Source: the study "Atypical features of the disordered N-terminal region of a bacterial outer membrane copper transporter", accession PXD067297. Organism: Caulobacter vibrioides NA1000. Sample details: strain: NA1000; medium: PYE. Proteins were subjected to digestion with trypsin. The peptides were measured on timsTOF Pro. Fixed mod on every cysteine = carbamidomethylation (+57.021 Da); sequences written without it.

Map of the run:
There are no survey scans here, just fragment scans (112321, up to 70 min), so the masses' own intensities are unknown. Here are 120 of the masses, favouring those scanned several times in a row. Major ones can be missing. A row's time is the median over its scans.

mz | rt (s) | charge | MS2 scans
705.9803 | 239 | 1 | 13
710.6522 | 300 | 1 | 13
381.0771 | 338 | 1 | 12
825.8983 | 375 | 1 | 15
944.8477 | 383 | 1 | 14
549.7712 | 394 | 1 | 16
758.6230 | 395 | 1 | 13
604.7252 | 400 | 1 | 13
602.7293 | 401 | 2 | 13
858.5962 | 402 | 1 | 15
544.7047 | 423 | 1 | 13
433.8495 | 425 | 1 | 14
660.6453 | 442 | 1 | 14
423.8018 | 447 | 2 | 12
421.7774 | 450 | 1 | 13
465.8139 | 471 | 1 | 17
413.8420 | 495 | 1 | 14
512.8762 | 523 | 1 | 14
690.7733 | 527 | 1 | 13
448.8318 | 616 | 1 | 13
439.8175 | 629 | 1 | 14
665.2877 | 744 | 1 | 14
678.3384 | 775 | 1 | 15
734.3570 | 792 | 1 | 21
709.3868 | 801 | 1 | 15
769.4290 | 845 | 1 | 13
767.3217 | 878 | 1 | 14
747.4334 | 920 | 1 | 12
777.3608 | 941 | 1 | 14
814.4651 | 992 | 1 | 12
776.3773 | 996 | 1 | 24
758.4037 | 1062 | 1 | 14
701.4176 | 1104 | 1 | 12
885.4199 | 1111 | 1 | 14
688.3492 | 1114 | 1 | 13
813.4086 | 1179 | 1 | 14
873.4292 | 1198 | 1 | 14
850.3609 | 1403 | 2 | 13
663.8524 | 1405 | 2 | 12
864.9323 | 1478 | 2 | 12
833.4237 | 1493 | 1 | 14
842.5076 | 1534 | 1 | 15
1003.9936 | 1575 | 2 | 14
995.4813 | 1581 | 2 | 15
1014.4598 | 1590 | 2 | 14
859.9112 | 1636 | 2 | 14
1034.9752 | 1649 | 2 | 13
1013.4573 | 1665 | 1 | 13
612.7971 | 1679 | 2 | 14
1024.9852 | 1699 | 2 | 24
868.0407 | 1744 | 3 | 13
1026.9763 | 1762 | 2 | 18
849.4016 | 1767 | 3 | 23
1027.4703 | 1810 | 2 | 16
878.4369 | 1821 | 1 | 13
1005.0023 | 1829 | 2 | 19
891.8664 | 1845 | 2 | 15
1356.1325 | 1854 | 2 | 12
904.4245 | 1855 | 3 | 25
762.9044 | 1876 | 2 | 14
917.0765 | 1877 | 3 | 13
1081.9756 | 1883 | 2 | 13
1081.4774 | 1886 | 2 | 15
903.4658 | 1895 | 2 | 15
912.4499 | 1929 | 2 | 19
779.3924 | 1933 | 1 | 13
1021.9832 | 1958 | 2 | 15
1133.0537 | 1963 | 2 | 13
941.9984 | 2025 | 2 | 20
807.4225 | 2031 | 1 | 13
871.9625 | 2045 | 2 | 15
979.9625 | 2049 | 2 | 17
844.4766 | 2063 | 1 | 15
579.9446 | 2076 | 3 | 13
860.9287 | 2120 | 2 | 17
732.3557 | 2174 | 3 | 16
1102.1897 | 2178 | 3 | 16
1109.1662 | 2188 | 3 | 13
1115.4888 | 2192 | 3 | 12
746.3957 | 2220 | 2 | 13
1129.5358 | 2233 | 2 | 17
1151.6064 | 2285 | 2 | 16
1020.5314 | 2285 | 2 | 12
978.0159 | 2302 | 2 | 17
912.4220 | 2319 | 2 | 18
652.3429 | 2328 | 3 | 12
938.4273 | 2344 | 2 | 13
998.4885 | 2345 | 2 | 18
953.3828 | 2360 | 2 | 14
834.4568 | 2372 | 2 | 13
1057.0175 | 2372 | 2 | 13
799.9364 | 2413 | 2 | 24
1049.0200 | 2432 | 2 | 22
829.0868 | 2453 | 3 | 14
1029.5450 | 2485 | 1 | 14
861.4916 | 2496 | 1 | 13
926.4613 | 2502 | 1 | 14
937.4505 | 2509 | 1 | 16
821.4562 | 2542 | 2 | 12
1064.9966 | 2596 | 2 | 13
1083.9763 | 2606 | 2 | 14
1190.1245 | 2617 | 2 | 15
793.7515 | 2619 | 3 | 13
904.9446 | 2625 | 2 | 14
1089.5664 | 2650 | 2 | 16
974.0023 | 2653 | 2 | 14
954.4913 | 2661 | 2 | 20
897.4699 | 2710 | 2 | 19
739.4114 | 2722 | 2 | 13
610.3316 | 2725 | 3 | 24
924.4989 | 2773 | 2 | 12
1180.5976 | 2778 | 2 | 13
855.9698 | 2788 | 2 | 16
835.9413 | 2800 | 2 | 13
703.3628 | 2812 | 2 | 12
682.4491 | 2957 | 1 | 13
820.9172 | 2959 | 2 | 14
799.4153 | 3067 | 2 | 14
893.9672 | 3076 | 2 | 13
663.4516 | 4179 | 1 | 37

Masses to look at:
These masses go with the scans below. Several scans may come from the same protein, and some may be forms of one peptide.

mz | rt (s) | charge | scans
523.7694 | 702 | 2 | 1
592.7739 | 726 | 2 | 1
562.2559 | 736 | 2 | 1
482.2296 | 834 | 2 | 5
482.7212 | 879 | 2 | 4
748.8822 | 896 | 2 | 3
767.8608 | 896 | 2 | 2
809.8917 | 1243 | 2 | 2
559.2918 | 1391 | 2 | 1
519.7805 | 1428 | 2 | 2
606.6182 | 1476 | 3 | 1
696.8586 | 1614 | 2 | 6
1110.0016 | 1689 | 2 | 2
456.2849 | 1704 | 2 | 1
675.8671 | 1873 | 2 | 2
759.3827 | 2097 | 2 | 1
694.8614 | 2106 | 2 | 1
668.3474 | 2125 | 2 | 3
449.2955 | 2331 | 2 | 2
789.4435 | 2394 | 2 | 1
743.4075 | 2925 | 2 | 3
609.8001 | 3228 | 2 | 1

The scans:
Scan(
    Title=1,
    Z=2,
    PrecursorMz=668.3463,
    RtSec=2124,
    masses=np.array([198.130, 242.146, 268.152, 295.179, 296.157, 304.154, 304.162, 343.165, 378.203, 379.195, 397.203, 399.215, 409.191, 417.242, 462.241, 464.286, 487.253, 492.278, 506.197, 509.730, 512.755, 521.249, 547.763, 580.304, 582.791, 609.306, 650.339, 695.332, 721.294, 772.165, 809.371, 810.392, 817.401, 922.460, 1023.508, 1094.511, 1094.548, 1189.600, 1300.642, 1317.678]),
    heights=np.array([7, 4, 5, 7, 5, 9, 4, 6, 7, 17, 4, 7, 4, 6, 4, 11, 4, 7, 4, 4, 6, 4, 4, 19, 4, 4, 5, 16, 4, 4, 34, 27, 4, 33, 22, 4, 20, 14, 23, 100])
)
ID: QIATLNDYLER
P(correct): 99%
Annotation: b2 at 242.146 | b3-H2O at 295.179 | b3-NH3 at 296.157 | y2 at 304.162 | b4-NH3 at 397.203 | y3 at 417.242 | y4 at 580.304 | y5 at 695.332 | y6 at 809.371 | y7 at 922.460 | y8 at 1023.508 | y9 at 1094.548 | y10-H2O at 1189.600

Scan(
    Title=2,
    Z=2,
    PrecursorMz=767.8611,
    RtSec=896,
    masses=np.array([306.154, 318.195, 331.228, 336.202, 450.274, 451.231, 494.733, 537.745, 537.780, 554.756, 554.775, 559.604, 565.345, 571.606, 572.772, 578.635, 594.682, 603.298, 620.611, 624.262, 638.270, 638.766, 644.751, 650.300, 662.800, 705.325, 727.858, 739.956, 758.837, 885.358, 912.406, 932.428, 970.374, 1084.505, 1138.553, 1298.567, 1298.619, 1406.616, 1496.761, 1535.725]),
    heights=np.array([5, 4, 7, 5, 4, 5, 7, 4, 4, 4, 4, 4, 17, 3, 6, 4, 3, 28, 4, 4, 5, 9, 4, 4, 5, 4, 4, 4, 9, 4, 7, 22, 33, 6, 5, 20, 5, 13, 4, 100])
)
ID: HVVDATHGDPHALK, carrying a potassium ion in place of a proton (+37.956 Da) at an undetermined site
P(correct): 90%
Annotation: PHA internal at 306.154 | b3-H2O at 318.195 | y3 at 331.228 | b3 at 336.202 | b4 at 451.231 | y5 at 565.345 | b12++ at 638.270 | y8 at 912.406 | b9 at 970.374 | y10 at 1084.505 | y12 at 1298.567

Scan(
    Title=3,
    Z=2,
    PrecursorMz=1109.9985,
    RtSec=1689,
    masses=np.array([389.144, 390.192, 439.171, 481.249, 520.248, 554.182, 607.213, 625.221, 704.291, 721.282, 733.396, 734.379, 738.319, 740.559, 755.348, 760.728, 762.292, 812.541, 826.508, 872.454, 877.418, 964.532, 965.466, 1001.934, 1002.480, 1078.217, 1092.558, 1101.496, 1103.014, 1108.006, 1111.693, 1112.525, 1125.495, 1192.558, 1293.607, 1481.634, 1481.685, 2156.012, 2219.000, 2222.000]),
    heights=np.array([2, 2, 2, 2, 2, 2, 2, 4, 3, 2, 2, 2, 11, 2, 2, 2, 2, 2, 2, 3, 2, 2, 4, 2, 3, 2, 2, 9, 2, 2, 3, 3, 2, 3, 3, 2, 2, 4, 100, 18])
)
ID: AM(+15.99)QYDLSTTGGNSGSPVFNEK
P(correct): 90%
Annotation: y3 at 390.192 | y4-NH3 at 520.248 | b5-H2O at 607.213 | b5 at 625.221 | b6-NH3 at 721.282 | y6 at 733.396 | b6 at 738.319 | prec-NH3++ at 1101.496 | y12 at 1192.558 | y13 at 1293.607 | y15 at 1481.685 | prec at 2219.000

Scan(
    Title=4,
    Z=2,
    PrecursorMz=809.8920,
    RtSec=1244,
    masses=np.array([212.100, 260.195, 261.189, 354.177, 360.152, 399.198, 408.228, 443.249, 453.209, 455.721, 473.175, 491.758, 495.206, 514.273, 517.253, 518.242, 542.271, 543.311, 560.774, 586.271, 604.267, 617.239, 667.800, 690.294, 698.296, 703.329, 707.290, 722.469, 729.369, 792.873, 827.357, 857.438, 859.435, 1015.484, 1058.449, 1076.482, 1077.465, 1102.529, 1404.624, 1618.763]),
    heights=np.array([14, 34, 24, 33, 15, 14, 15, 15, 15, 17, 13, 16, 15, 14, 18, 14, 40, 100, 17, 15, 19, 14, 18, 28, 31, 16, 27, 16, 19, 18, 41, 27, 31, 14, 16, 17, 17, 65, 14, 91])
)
ID: LTACASSAQGEPGEIK
P(correct): 85%
Annotation: y2 at 260.195 | b5 at 517.253 | y5 at 543.311 | b6-H2O at 586.271 | b6 at 604.267 | y7 at 729.369 | y8 at 857.438 | y10 at 1015.484 | b11-H2O at 1058.449 | b11 at 1076.482 | y11 at 1102.529 | y14 at 1404.624 | prec at 1618.763

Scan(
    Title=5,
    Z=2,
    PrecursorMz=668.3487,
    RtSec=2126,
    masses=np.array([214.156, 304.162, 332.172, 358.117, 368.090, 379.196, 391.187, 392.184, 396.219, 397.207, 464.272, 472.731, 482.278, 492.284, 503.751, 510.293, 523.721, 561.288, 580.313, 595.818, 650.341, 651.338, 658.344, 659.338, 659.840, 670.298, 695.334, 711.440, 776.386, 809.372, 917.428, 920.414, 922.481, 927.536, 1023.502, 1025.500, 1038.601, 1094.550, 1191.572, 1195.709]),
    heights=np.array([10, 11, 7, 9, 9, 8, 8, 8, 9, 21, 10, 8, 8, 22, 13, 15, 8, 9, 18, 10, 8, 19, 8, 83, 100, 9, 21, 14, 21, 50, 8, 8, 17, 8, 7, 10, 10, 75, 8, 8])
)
The same precursor as scan 1 and at about the same time. Recurring here: scan 1's y2, y4, y5, y6, y7, y8 and y9.
ID: QIATLNDYLER
P(correct): 99%
Annotation: a2 at 214.156 | y2 at 304.162 | DYL internal at 392.184 | b4-H2O at 396.219 | b4-NH3 at 397.207 | y8-NH3++ at 503.751 | b5-NH3 at 510.293 | y4 at 580.313 | prec-H2O++ at 659.338 | prec-NH3++ at 659.840 | y5 at 695.334 | y6 at 809.372 | y7 at 922.481 | y8 at 1023.502 | y9 at 1094.550

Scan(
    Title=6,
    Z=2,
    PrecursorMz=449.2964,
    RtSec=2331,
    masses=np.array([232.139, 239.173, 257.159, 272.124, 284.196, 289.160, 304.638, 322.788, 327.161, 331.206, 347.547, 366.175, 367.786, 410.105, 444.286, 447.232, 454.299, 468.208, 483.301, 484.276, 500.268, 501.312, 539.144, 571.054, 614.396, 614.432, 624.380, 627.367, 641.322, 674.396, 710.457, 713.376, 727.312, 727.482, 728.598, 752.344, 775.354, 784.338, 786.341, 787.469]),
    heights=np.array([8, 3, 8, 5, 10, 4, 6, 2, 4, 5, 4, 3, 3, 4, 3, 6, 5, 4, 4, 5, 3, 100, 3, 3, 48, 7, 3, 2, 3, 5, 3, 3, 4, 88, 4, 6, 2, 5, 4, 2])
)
ID: AVLIGLVGR
P(correct): 99%
Annotation: y2 at 232.139 | b3 at 284.196 | y3 at 331.206 | y4 at 444.286 | b5 at 454.299 | y5-NH3 at 484.276 | y5 at 501.312 | y6 at 614.396 | y7-NH3 at 710.457 | y7 at 727.482

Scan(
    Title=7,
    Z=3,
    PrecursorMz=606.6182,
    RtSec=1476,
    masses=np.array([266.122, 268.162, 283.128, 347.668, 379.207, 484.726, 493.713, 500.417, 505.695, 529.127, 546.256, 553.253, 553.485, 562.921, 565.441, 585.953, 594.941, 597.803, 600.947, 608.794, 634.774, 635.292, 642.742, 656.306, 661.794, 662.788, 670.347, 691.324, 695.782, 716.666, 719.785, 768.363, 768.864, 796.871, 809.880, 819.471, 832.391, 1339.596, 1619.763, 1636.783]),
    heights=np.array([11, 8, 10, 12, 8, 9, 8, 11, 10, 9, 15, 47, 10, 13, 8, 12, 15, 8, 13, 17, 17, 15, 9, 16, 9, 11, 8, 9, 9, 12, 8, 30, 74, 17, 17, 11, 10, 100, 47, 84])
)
ID: HQITDTTNGHYAPVTY
P(correct): 99%
Annotation: b2 at 266.122 | APV internal at 268.162 | y2 at 283.128 | b3 at 379.207 | b9++ at 484.726 | b10++ at 553.253 | prec-NH3+++ at 600.947 | b11++ at 634.774 | b12-NH3++ at 661.794 | b14++ at 768.363 | b15-H2O++ at 809.880 | y7-H2O at 832.391 | b12 at 1339.596 | b15-NH3 at 1619.763 | b15 at 1636.783

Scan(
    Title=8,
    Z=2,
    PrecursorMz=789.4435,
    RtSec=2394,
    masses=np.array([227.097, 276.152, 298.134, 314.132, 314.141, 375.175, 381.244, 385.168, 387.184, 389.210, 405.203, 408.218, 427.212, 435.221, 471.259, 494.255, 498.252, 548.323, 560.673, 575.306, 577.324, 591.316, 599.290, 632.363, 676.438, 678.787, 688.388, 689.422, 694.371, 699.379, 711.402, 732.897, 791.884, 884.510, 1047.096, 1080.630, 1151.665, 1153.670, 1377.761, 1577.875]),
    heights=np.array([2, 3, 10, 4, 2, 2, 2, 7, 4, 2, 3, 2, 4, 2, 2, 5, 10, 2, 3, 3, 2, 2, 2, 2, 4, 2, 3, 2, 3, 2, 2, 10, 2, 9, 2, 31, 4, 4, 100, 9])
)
ID: ISPEAPVPVIAVEKE
P(correct): 99%
Annotation: y2 at 276.152 | SPE internal at 314.132 | SPEA internal at 385.168 | y3-H2O at 387.184 | y3 at 405.203 | b4 at 427.212 | b5 at 498.252 | y5 at 575.306 | PEAPVP internal at 591.316 | y6 at 688.388 | b7 at 694.371 | y14++ at 732.897 | y8 at 884.510 | y10 at 1080.630 | y11 at 1151.665 | y13 at 1377.761 | prec at 1577.875

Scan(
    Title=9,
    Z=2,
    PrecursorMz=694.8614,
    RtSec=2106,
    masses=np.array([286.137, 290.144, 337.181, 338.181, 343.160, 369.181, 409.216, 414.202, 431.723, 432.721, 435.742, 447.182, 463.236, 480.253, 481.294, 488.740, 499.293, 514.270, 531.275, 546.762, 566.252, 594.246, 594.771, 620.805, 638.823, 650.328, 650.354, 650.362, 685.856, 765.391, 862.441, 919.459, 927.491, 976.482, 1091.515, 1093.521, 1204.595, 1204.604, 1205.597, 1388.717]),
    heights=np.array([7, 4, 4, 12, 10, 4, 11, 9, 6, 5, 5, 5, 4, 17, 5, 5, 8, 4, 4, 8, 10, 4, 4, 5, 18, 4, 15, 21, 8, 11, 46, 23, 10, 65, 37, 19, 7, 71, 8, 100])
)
ID: LALDGGPDGLAAYR
P(correct): 99%
Annotation: LDG internal at 286.137 | y2 at 338.181 | LDGG internal at 343.160 | y3 at 409.216 | y8++ at 431.723 | y4-NH3 at 463.236 | y4 at 480.253 | y10++ at 488.740 | y6 at 650.362 | prec-H2O++ at 685.856 | y7 at 765.391 | y8 at 862.441 | y9 at 919.459 | y10 at 976.482 | y11 at 1091.515 | y12 at 1204.595 | y12 isotope at 1205.597 | prec at 1388.717

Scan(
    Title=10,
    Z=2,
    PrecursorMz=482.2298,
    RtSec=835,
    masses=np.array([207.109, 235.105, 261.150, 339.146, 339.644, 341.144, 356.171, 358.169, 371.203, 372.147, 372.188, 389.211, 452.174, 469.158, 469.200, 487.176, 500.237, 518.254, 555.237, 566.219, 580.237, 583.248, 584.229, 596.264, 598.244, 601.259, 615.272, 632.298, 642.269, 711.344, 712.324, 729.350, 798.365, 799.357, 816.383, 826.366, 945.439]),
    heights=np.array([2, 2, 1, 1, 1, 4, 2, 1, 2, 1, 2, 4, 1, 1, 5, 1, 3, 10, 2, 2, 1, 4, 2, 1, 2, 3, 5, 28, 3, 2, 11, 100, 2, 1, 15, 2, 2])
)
ID: FSPNEQNK
P(correct): 99%
Annotation: a2 at 207.109 | b2 at 235.105 | PNE internal at 341.144 | y6-H2O++ at 356.171 | y3-H2O at 371.203 | NEQ internal at 372.147 | y3-NH3 at 372.188 | y3 at 389.211 | PNEQ internal at 469.200 | y4 at 518.254 | PNEQN internal at 583.248 | y5-NH3 at 615.272 | y5 at 632.298 | y6-H2O at 711.344 | y6-NH3 at 712.324 | y6 at 729.350 | y7-H2O at 798.365 | y7-NH3 at 799.357 | y7 at 816.383

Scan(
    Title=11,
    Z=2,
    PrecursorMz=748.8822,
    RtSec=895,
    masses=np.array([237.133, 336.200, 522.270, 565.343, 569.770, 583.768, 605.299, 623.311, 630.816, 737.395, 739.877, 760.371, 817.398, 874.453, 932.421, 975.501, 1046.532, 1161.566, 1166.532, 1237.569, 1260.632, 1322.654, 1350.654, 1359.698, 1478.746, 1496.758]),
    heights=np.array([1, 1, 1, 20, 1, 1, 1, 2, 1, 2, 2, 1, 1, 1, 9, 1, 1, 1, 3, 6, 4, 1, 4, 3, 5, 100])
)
Relative to scan 2, the neutral mass is about 37.96 Da lighter. Shared peaks include that scan's b3 and y5. Moved by the same mass: that scan's b9 to 932.421, y8 to 874.453, y10 to 1046.532, y12 to 1260.632.
ID: HVVDATHGDPHALK
P(correct): 99%
Annotation: b2 at 237.133 | b3 at 336.200 | b5 at 522.270 | y5 at 565.343 | b11++ at 583.768 | b6-H2O at 605.299 | b6 at 623.311 | y12++ at 630.816 | y7 at 737.395 | prec-H2O++ at 739.877 | b7 at 760.371 | b8 at 817.398 | y8 at 874.453 | b9 at 932.421 | y9 at 975.501 | y10 at 1046.532 | y11 at 1161.566 | b11 at 1166.532 | b12 at 1237.569 | y12 at 1260.632 | a13 at 1322.654 | b13 at 1350.654 | y13 at 1359.698 | prec at 1496.758

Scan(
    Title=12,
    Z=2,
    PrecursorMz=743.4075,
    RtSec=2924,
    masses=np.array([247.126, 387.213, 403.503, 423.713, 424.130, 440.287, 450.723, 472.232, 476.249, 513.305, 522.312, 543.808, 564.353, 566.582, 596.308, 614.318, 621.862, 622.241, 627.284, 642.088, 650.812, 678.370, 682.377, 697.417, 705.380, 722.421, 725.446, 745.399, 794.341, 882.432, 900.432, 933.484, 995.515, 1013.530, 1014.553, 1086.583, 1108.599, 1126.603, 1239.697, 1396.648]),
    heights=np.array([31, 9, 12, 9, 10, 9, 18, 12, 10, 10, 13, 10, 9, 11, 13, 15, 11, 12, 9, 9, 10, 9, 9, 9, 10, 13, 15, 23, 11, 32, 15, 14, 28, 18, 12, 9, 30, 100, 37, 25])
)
ID: VGDTVAAGQTLLIVE
P(correct): 85%
Annotation: y2 at 247.126 | b5 at 472.232 | b7-H2O at 596.308 | b7 at 614.318 | b10-H2O at 882.432 | b10 at 900.432 | b11-H2O at 995.515 | b11 at 1013.530 | b12-H2O at 1108.599 | b12 at 1126.603 | b13 at 1239.697

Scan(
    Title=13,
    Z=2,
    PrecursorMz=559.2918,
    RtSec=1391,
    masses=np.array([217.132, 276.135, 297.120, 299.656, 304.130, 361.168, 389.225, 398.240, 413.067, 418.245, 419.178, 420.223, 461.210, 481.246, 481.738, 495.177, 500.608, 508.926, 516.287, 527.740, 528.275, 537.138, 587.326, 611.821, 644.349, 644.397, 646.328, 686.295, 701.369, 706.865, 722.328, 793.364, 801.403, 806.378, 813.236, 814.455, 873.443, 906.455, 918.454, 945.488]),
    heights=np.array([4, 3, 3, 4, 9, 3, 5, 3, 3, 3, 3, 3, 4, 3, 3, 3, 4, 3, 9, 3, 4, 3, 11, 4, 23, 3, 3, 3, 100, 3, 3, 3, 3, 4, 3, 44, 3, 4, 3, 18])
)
ID: TAMLGGAGNVAR
P(correct): 99%
Annotation: a3 at 276.135 | b3 at 304.130 | y5 at 516.287 | y6 at 587.326 | y7 at 644.349 | y8 at 701.369 | y9 at 814.455 | y10 at 945.488

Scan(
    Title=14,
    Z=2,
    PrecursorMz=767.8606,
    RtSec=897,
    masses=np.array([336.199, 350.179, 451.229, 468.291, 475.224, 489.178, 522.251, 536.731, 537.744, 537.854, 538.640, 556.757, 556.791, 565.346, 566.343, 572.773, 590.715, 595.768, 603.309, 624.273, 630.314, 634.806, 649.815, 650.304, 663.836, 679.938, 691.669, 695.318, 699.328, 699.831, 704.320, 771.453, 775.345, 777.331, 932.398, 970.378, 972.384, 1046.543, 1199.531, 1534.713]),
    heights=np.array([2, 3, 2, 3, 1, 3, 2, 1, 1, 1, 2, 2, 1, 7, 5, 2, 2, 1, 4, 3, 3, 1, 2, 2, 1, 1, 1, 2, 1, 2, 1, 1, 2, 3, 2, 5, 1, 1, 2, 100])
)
ID: HVVDATHGDPHALK + a potassium ion in place of a proton (+37.956 Da) (site open)
P(correct): 40%
Annotation: b3 at 336.199 | y4 at 468.291 | b4 at 489.178 | y5 at 565.346 | y13++ at 699.328 | y13++ isotope at 699.831 | b9 at 970.378 | y10 at 1046.543 | y11 at 1199.531 | prec at 1534.713

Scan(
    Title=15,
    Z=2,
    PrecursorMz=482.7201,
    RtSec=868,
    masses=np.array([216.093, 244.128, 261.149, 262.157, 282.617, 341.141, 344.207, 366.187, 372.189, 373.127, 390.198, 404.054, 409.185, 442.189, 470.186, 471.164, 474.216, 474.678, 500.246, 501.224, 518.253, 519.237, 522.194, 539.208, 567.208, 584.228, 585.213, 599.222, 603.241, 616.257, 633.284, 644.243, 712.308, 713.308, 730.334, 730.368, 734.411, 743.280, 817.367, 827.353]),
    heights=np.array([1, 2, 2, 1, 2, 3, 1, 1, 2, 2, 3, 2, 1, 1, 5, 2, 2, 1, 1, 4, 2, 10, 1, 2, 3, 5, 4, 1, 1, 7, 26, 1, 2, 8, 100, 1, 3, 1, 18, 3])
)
Against scan 10, this peptide measures about 0.98 Da heavier. Shifted by that mass: scan 10's y3 to 390.198, y4 to 519.237, y5 to 633.284, y6 to 730.334, y7 to 817.367.
ID: FSPNEQ(+0.98)NK
P(correct): 85%
Not ruled out: FSPNEQN(+0.98)K (confidence 10%)
Positional isomers that this scan does not fully resolve.
Annotation under the best match: y2-NH3 at 244.128 | y3-H2O at 372.189 | y3 at 390.198 | y7++ at 409.185 | PNEQ(+0.98) internal at 470.186 | y4-H2O at 501.224 | y4 at 519.237 | PNEQ(+0.98)N internal at 584.228 | y5-NH3 at 616.257 | y5 at 633.284 | y6-NH3 at 713.308 | y6 at 730.334 | y7 at 817.367

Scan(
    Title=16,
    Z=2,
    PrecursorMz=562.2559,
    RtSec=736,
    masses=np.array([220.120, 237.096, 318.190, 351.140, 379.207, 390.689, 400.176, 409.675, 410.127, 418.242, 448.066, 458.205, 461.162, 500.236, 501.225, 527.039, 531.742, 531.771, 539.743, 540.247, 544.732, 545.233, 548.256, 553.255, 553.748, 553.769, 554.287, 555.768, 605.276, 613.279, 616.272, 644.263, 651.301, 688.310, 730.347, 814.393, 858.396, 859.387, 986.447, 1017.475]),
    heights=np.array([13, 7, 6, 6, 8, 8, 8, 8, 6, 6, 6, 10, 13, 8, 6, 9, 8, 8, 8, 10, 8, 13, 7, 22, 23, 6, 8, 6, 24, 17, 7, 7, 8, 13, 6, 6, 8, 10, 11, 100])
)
ID: HQITDTTNGH
P(correct): 70%
Annotation: b3 at 379.207 | prec-H2O++ at 553.255 | prec-NH3++ at 553.748 | y6 at 644.263 | y8 at 858.396 | y9 at 986.447

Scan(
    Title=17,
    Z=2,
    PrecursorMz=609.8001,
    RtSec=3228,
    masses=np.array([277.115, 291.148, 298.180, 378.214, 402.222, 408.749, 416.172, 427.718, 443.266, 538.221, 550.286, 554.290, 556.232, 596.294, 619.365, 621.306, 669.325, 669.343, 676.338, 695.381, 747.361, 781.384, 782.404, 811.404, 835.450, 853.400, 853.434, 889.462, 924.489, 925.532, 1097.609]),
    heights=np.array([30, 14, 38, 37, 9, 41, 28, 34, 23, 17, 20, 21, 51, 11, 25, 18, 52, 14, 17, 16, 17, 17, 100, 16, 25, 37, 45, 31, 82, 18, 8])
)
ID: SPGDGAALLAAFE
P(correct): 85%
Annotation: y2-H2O at 277.115 | b7-H2O at 538.221 | y5 at 550.286 | b7 at 556.232 | b8 at 669.325 | b9 at 782.404 | b10 at 853.434 | b11 at 924.489

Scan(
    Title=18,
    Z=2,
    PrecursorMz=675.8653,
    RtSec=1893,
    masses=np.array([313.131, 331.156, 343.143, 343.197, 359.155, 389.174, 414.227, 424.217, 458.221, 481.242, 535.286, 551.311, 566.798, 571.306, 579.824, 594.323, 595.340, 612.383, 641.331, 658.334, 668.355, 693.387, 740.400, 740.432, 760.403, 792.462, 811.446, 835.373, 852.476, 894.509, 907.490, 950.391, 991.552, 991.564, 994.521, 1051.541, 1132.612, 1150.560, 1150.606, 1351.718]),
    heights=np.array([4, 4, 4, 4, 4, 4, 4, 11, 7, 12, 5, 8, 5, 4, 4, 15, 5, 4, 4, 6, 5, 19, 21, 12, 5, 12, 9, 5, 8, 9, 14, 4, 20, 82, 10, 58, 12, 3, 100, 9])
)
ID: TVVGSDVVLGYGGK
P(correct): 99%
Annotation: VVGS internal at 343.197 | VGSD internal at 359.155 | y4 at 424.217 | y5 at 481.242 | y12-H2O++ at 566.798 | y6 at 594.323 | b7 at 658.334 | y7 at 693.387 | y8 at 792.462 | b9-H2O at 852.476 | y9 at 907.490 | y10 at 994.521 | y11 at 1051.541 | y12-H2O at 1132.612 | y12 at 1150.606

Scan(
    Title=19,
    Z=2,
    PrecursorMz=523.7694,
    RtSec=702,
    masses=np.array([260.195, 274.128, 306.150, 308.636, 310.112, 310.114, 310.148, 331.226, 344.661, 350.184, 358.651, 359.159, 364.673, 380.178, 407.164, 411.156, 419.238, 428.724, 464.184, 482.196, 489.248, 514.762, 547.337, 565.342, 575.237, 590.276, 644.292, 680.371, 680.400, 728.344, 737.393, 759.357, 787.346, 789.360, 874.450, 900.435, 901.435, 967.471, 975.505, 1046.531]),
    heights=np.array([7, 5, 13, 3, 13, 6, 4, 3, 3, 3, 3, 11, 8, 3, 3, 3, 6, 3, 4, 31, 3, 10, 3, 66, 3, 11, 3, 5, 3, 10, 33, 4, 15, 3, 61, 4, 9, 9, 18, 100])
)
Relative to scan 11, this peptide measures about 450.23 Da lighter. Recurring here: that scan's y5, y7, y8 and y9. Moved by the same mass: that scan's b7 to 310.148 (b3 here), b9 to 482.196 (b5 here), b12 to 787.346 (b8 here), b13 to 900.435 (b9 here).
ID: ATHGDPHALK
P(correct): 99%
Annotation: y2 at 260.195 | HGD internal at 310.114 | b3 at 310.148 | HGDP internal at 407.164 | PHAL internal at 419.238 | y8-H2O++ at 428.724 | b5-H2O at 464.184 | b5 at 482.196 | prec-H2O++ at 514.762 | y5 at 565.342 | y6 at 680.371 | y7 at 737.393 | b8 at 787.346 | y8 at 874.450 | b9 at 900.435 | y9 at 975.505 | prec at 1046.531

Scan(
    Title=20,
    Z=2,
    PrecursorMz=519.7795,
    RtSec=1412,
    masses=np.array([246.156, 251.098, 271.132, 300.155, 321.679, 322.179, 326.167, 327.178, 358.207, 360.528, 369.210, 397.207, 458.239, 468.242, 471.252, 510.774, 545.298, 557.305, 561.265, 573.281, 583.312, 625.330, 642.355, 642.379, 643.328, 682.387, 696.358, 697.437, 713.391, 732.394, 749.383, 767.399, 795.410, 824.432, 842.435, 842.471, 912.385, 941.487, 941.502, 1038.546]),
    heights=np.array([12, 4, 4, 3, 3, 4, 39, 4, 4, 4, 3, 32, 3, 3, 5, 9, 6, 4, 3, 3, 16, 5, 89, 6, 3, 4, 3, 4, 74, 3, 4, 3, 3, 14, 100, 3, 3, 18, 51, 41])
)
ID: PVEAPAIDAR
P(correct): 99%
Annotation: y2 at 246.156 | VEA internal at 300.155 | y6++ at 321.679 | b3 at 326.167 | a4 at 369.210 | b4 at 397.207 | PAIDA internal at 468.242 | y9++ at 471.252 | prec-H2O++ at 510.774 | y5 at 545.298 | y6-NH3 at 625.330 | y6 at 642.355 | y7-NH3 at 696.358 | y7 at 713.391 | y8-H2O at 824.432 | y8 at 842.435 | y9 at 941.502 | prec at 1038.546

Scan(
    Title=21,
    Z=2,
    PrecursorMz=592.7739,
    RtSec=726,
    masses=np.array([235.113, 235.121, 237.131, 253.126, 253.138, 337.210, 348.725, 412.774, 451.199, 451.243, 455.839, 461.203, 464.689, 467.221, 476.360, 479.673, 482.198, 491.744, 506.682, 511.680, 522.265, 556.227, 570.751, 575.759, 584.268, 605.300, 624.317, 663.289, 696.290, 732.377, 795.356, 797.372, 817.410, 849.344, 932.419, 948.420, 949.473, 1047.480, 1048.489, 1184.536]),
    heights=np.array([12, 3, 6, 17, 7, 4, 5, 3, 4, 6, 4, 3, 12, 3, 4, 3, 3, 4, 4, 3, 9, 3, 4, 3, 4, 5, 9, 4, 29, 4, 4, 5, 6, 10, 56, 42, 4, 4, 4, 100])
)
Compared with scan 11, this peptide measures about 312.22 Da lighter. Shared peaks include scan 11's b2, b5, b8 and b9. Shifted by that mass: scan 11's y5 to 253.126 (y2 here), y9 to 663.289 (y6 here), y11 to 849.344 (y8 here), y12 to 948.420 (y9 here), y13 to 1047.480 (y10 here).
ID: HVVDATHGDPH
P(correct): 99%
Annotation: b2 at 237.131 | y2 at 253.126 | b5 at 522.265 | prec-NH3++ at 584.268 | b6-H2O at 605.300 | y6 at 663.289 | b8 at 817.410 | y8 at 849.344 | b9 at 932.419 | y9 at 948.420 | y10 at 1047.480 | y10 isotope at 1048.489 | prec at 1184.536

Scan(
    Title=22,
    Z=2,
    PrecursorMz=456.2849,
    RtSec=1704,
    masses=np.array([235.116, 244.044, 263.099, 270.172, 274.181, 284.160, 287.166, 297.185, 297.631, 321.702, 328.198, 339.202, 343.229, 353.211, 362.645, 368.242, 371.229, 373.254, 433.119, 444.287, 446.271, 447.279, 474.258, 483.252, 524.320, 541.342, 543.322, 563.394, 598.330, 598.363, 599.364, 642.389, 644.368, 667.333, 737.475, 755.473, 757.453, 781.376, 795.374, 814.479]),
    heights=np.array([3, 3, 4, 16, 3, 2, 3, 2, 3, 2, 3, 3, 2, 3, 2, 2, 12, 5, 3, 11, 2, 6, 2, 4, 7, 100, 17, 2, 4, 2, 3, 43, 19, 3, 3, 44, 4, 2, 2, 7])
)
ID: GVLTPAVVR
P(correct): 99%
Annotation: y6++ at 321.702 | a4 at 343.229 | b4-H2O at 353.211 | b4 at 371.229 | y3 at 373.254 | y4 at 444.287 | prec-H2O++ at 447.279 | y5-NH3 at 524.320 | y5 at 541.342 | y6 at 642.389 | y7 at 755.473

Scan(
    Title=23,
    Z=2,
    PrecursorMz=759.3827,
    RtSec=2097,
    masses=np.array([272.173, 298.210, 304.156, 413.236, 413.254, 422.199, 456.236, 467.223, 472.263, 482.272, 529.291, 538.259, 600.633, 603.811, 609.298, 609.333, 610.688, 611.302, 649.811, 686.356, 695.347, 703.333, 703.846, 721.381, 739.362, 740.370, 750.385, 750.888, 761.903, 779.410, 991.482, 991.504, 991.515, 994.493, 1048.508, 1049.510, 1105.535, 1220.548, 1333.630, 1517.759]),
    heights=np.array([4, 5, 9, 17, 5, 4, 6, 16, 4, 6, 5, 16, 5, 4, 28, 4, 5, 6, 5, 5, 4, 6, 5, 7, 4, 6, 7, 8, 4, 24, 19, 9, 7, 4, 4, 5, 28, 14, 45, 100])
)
Against scan 9, the neutral mass is about 129.04 Da heavier. Shifted by that mass: that scan's y2 to 467.223 (y3 here), y3 to 538.259 (y4 here), y4 to 609.298 (y5 here), y6 to 779.410 (y7 here), y8 to 991.482 (y9 here).
ID: LALDGGPDGLAAYRE
P(correct): 99%
Annotation: b3 at 298.210 | y2 at 304.156 | b4 at 413.236 | y3 at 467.223 | y4 at 538.259 | y5 at 609.298 | b8 at 739.362 | prec-H2O++ at 750.385 | prec-H2O++ isotope at 750.888 | y7 at 779.410 | y9 at 991.482 | y10 at 1048.508 | y10 isotope at 1049.510 | y11 at 1105.535 | y12 at 1220.548 | y13 at 1333.630 | prec at 1517.759

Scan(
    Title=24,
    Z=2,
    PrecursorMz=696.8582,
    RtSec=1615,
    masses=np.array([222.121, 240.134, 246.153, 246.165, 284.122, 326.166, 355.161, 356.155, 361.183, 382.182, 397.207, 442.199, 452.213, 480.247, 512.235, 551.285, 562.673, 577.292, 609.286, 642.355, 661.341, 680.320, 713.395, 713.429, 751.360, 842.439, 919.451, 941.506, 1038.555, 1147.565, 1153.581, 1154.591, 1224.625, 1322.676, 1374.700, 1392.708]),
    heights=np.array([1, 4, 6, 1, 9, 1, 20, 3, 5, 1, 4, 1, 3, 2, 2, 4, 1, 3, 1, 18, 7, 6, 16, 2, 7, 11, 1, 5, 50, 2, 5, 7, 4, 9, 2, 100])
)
Compared with scan 20, this peptide measures about 354.16 Da heavier. The peaks in common include that scan's y2, y6, y7, y8 and y9. Shifted by that mass: that scan's b3 to 680.320 (b7 here), b4 to 751.360 (b8 here).
ID: APADPVEAPAIDAR
P(correct): 99%
Annotation: b3-H2O at 222.121 | b3 at 240.134 | y2 at 246.153 | PAD internal at 284.122 | b4 at 355.161 | y3 at 361.183 | PVEA internal at 397.207 | b5 at 452.213 | PADPV internal at 480.247 | b6 at 551.285 | y11++ at 577.292 | PADPVE internal at 609.286 | y6 at 642.355 | y13++ at 661.341 | b7 at 680.320 | y7 at 713.395 | b8 at 751.360 | y8 at 842.439 | b10 at 919.451 | y9 at 941.506 | y10 at 1038.555 | b12 at 1147.565 | y11 at 1153.581 | y11 isotope at 1154.591 | y12 at 1224.625 | prec at 1392.708

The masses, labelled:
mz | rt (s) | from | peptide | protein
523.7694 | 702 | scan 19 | ATHGDPHALK | sspA of Staphylococcus aureus, a contaminant
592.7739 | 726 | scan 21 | HVVDATHGDPH | sspA of Staphylococcus aureus, a contaminant
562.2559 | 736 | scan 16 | HQITDTTNGH (uncertain) | sspA of Staphylococcus aureus, a contaminant, if the peptide is right
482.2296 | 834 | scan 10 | FSPNEQNK | sspA of Staphylococcus aureus, a contaminant
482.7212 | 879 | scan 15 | FSPNEQ(+0.98)NK (site uncertain) | sspA of Staphylococcus aureus, a contaminant
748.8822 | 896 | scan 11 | HVVDATHGDPHALK | sspA of Staphylococcus aureus, a contaminant
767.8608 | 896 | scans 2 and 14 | HVVDATHGDPHALK plus a potassium ion in place of a proton (+37.956 Da), site not determined | sspA of Staphylococcus aureus, a contaminant
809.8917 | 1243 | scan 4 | LTACASSAQGEPGEIK | hldE
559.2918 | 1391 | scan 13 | TAMLGGAGNVAR | hldE
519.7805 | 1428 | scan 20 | PVEAPAIDAR | Biotin carboxyl carrier protein of acetyl-CoA carboxylase (A0A0H3C9I8)
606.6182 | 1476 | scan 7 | HQITDTTNGHYAPVTY | sspA of Staphylococcus aureus, a contaminant
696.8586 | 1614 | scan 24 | APADPVEAPAIDAR | Biotin carboxyl carrier protein of acetyl-CoA carboxylase (A0A0H3C9I8)
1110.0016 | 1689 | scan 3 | AM(+15.99)QYDLSTTGGNSGSPVFNEK | sspA of Staphylococcus aureus, a contaminant
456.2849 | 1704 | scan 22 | GVLTPAVVR | hldE
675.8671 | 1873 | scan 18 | TVVGSDVVLGYGGK | hldE
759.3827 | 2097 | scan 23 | LALDGGPDGLAAYRE | prmC
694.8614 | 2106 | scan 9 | LALDGGPDGLAAYR | prmC
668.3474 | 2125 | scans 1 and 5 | QIATLNDYLER | prmC
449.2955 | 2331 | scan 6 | AVLIGLVGR | hldE
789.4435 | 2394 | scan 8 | ISPEAPVPVIAVEKE | hldE
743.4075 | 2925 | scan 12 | VGDTVAAGQTLLIVE | Biotin carboxyl carrier protein of acetyl-CoA carboxylase (A0A0H3C9I8)
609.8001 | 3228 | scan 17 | SPGDGAALLAAFE | hldE

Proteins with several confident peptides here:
- Scans 1, 5, 9 and 23: 3 peptides of Release factor glutamine methyltransferase (prmC, Q9A9T7). These scans cover residues 55-65 and 212-226 of its 289 residues.
- Scans 2, 3, 7, 10, 11, 15, 19 and 21: 6 peptides of Glutamyl endopeptidase (sspA, P0C1U8, Staphylococcus aureus), a common contaminant. These scans cover residues 77-92, 119-132, 167-174 and 225-245 of its 336 residues. Scans 14 and 16 may belong here too.
- Scans 4, 6, 8, 13, 17, 18 and 22: 7 peptides of Bifunctional protein HldE (hldE, Q9A2C5). These scans cover residues 36-62, 71-79, 130-142, 159-167, 316-331 and 449-462 of its 483 residues.
- Scans 12, 20 and 24: 3 peptides of Biotin carboxyl carrier protein of acetyl-CoA carboxylase (CCNA_01960, A0A0H3C9I8). These scans cover residues 6-19 and 119-133 of its 170 residues.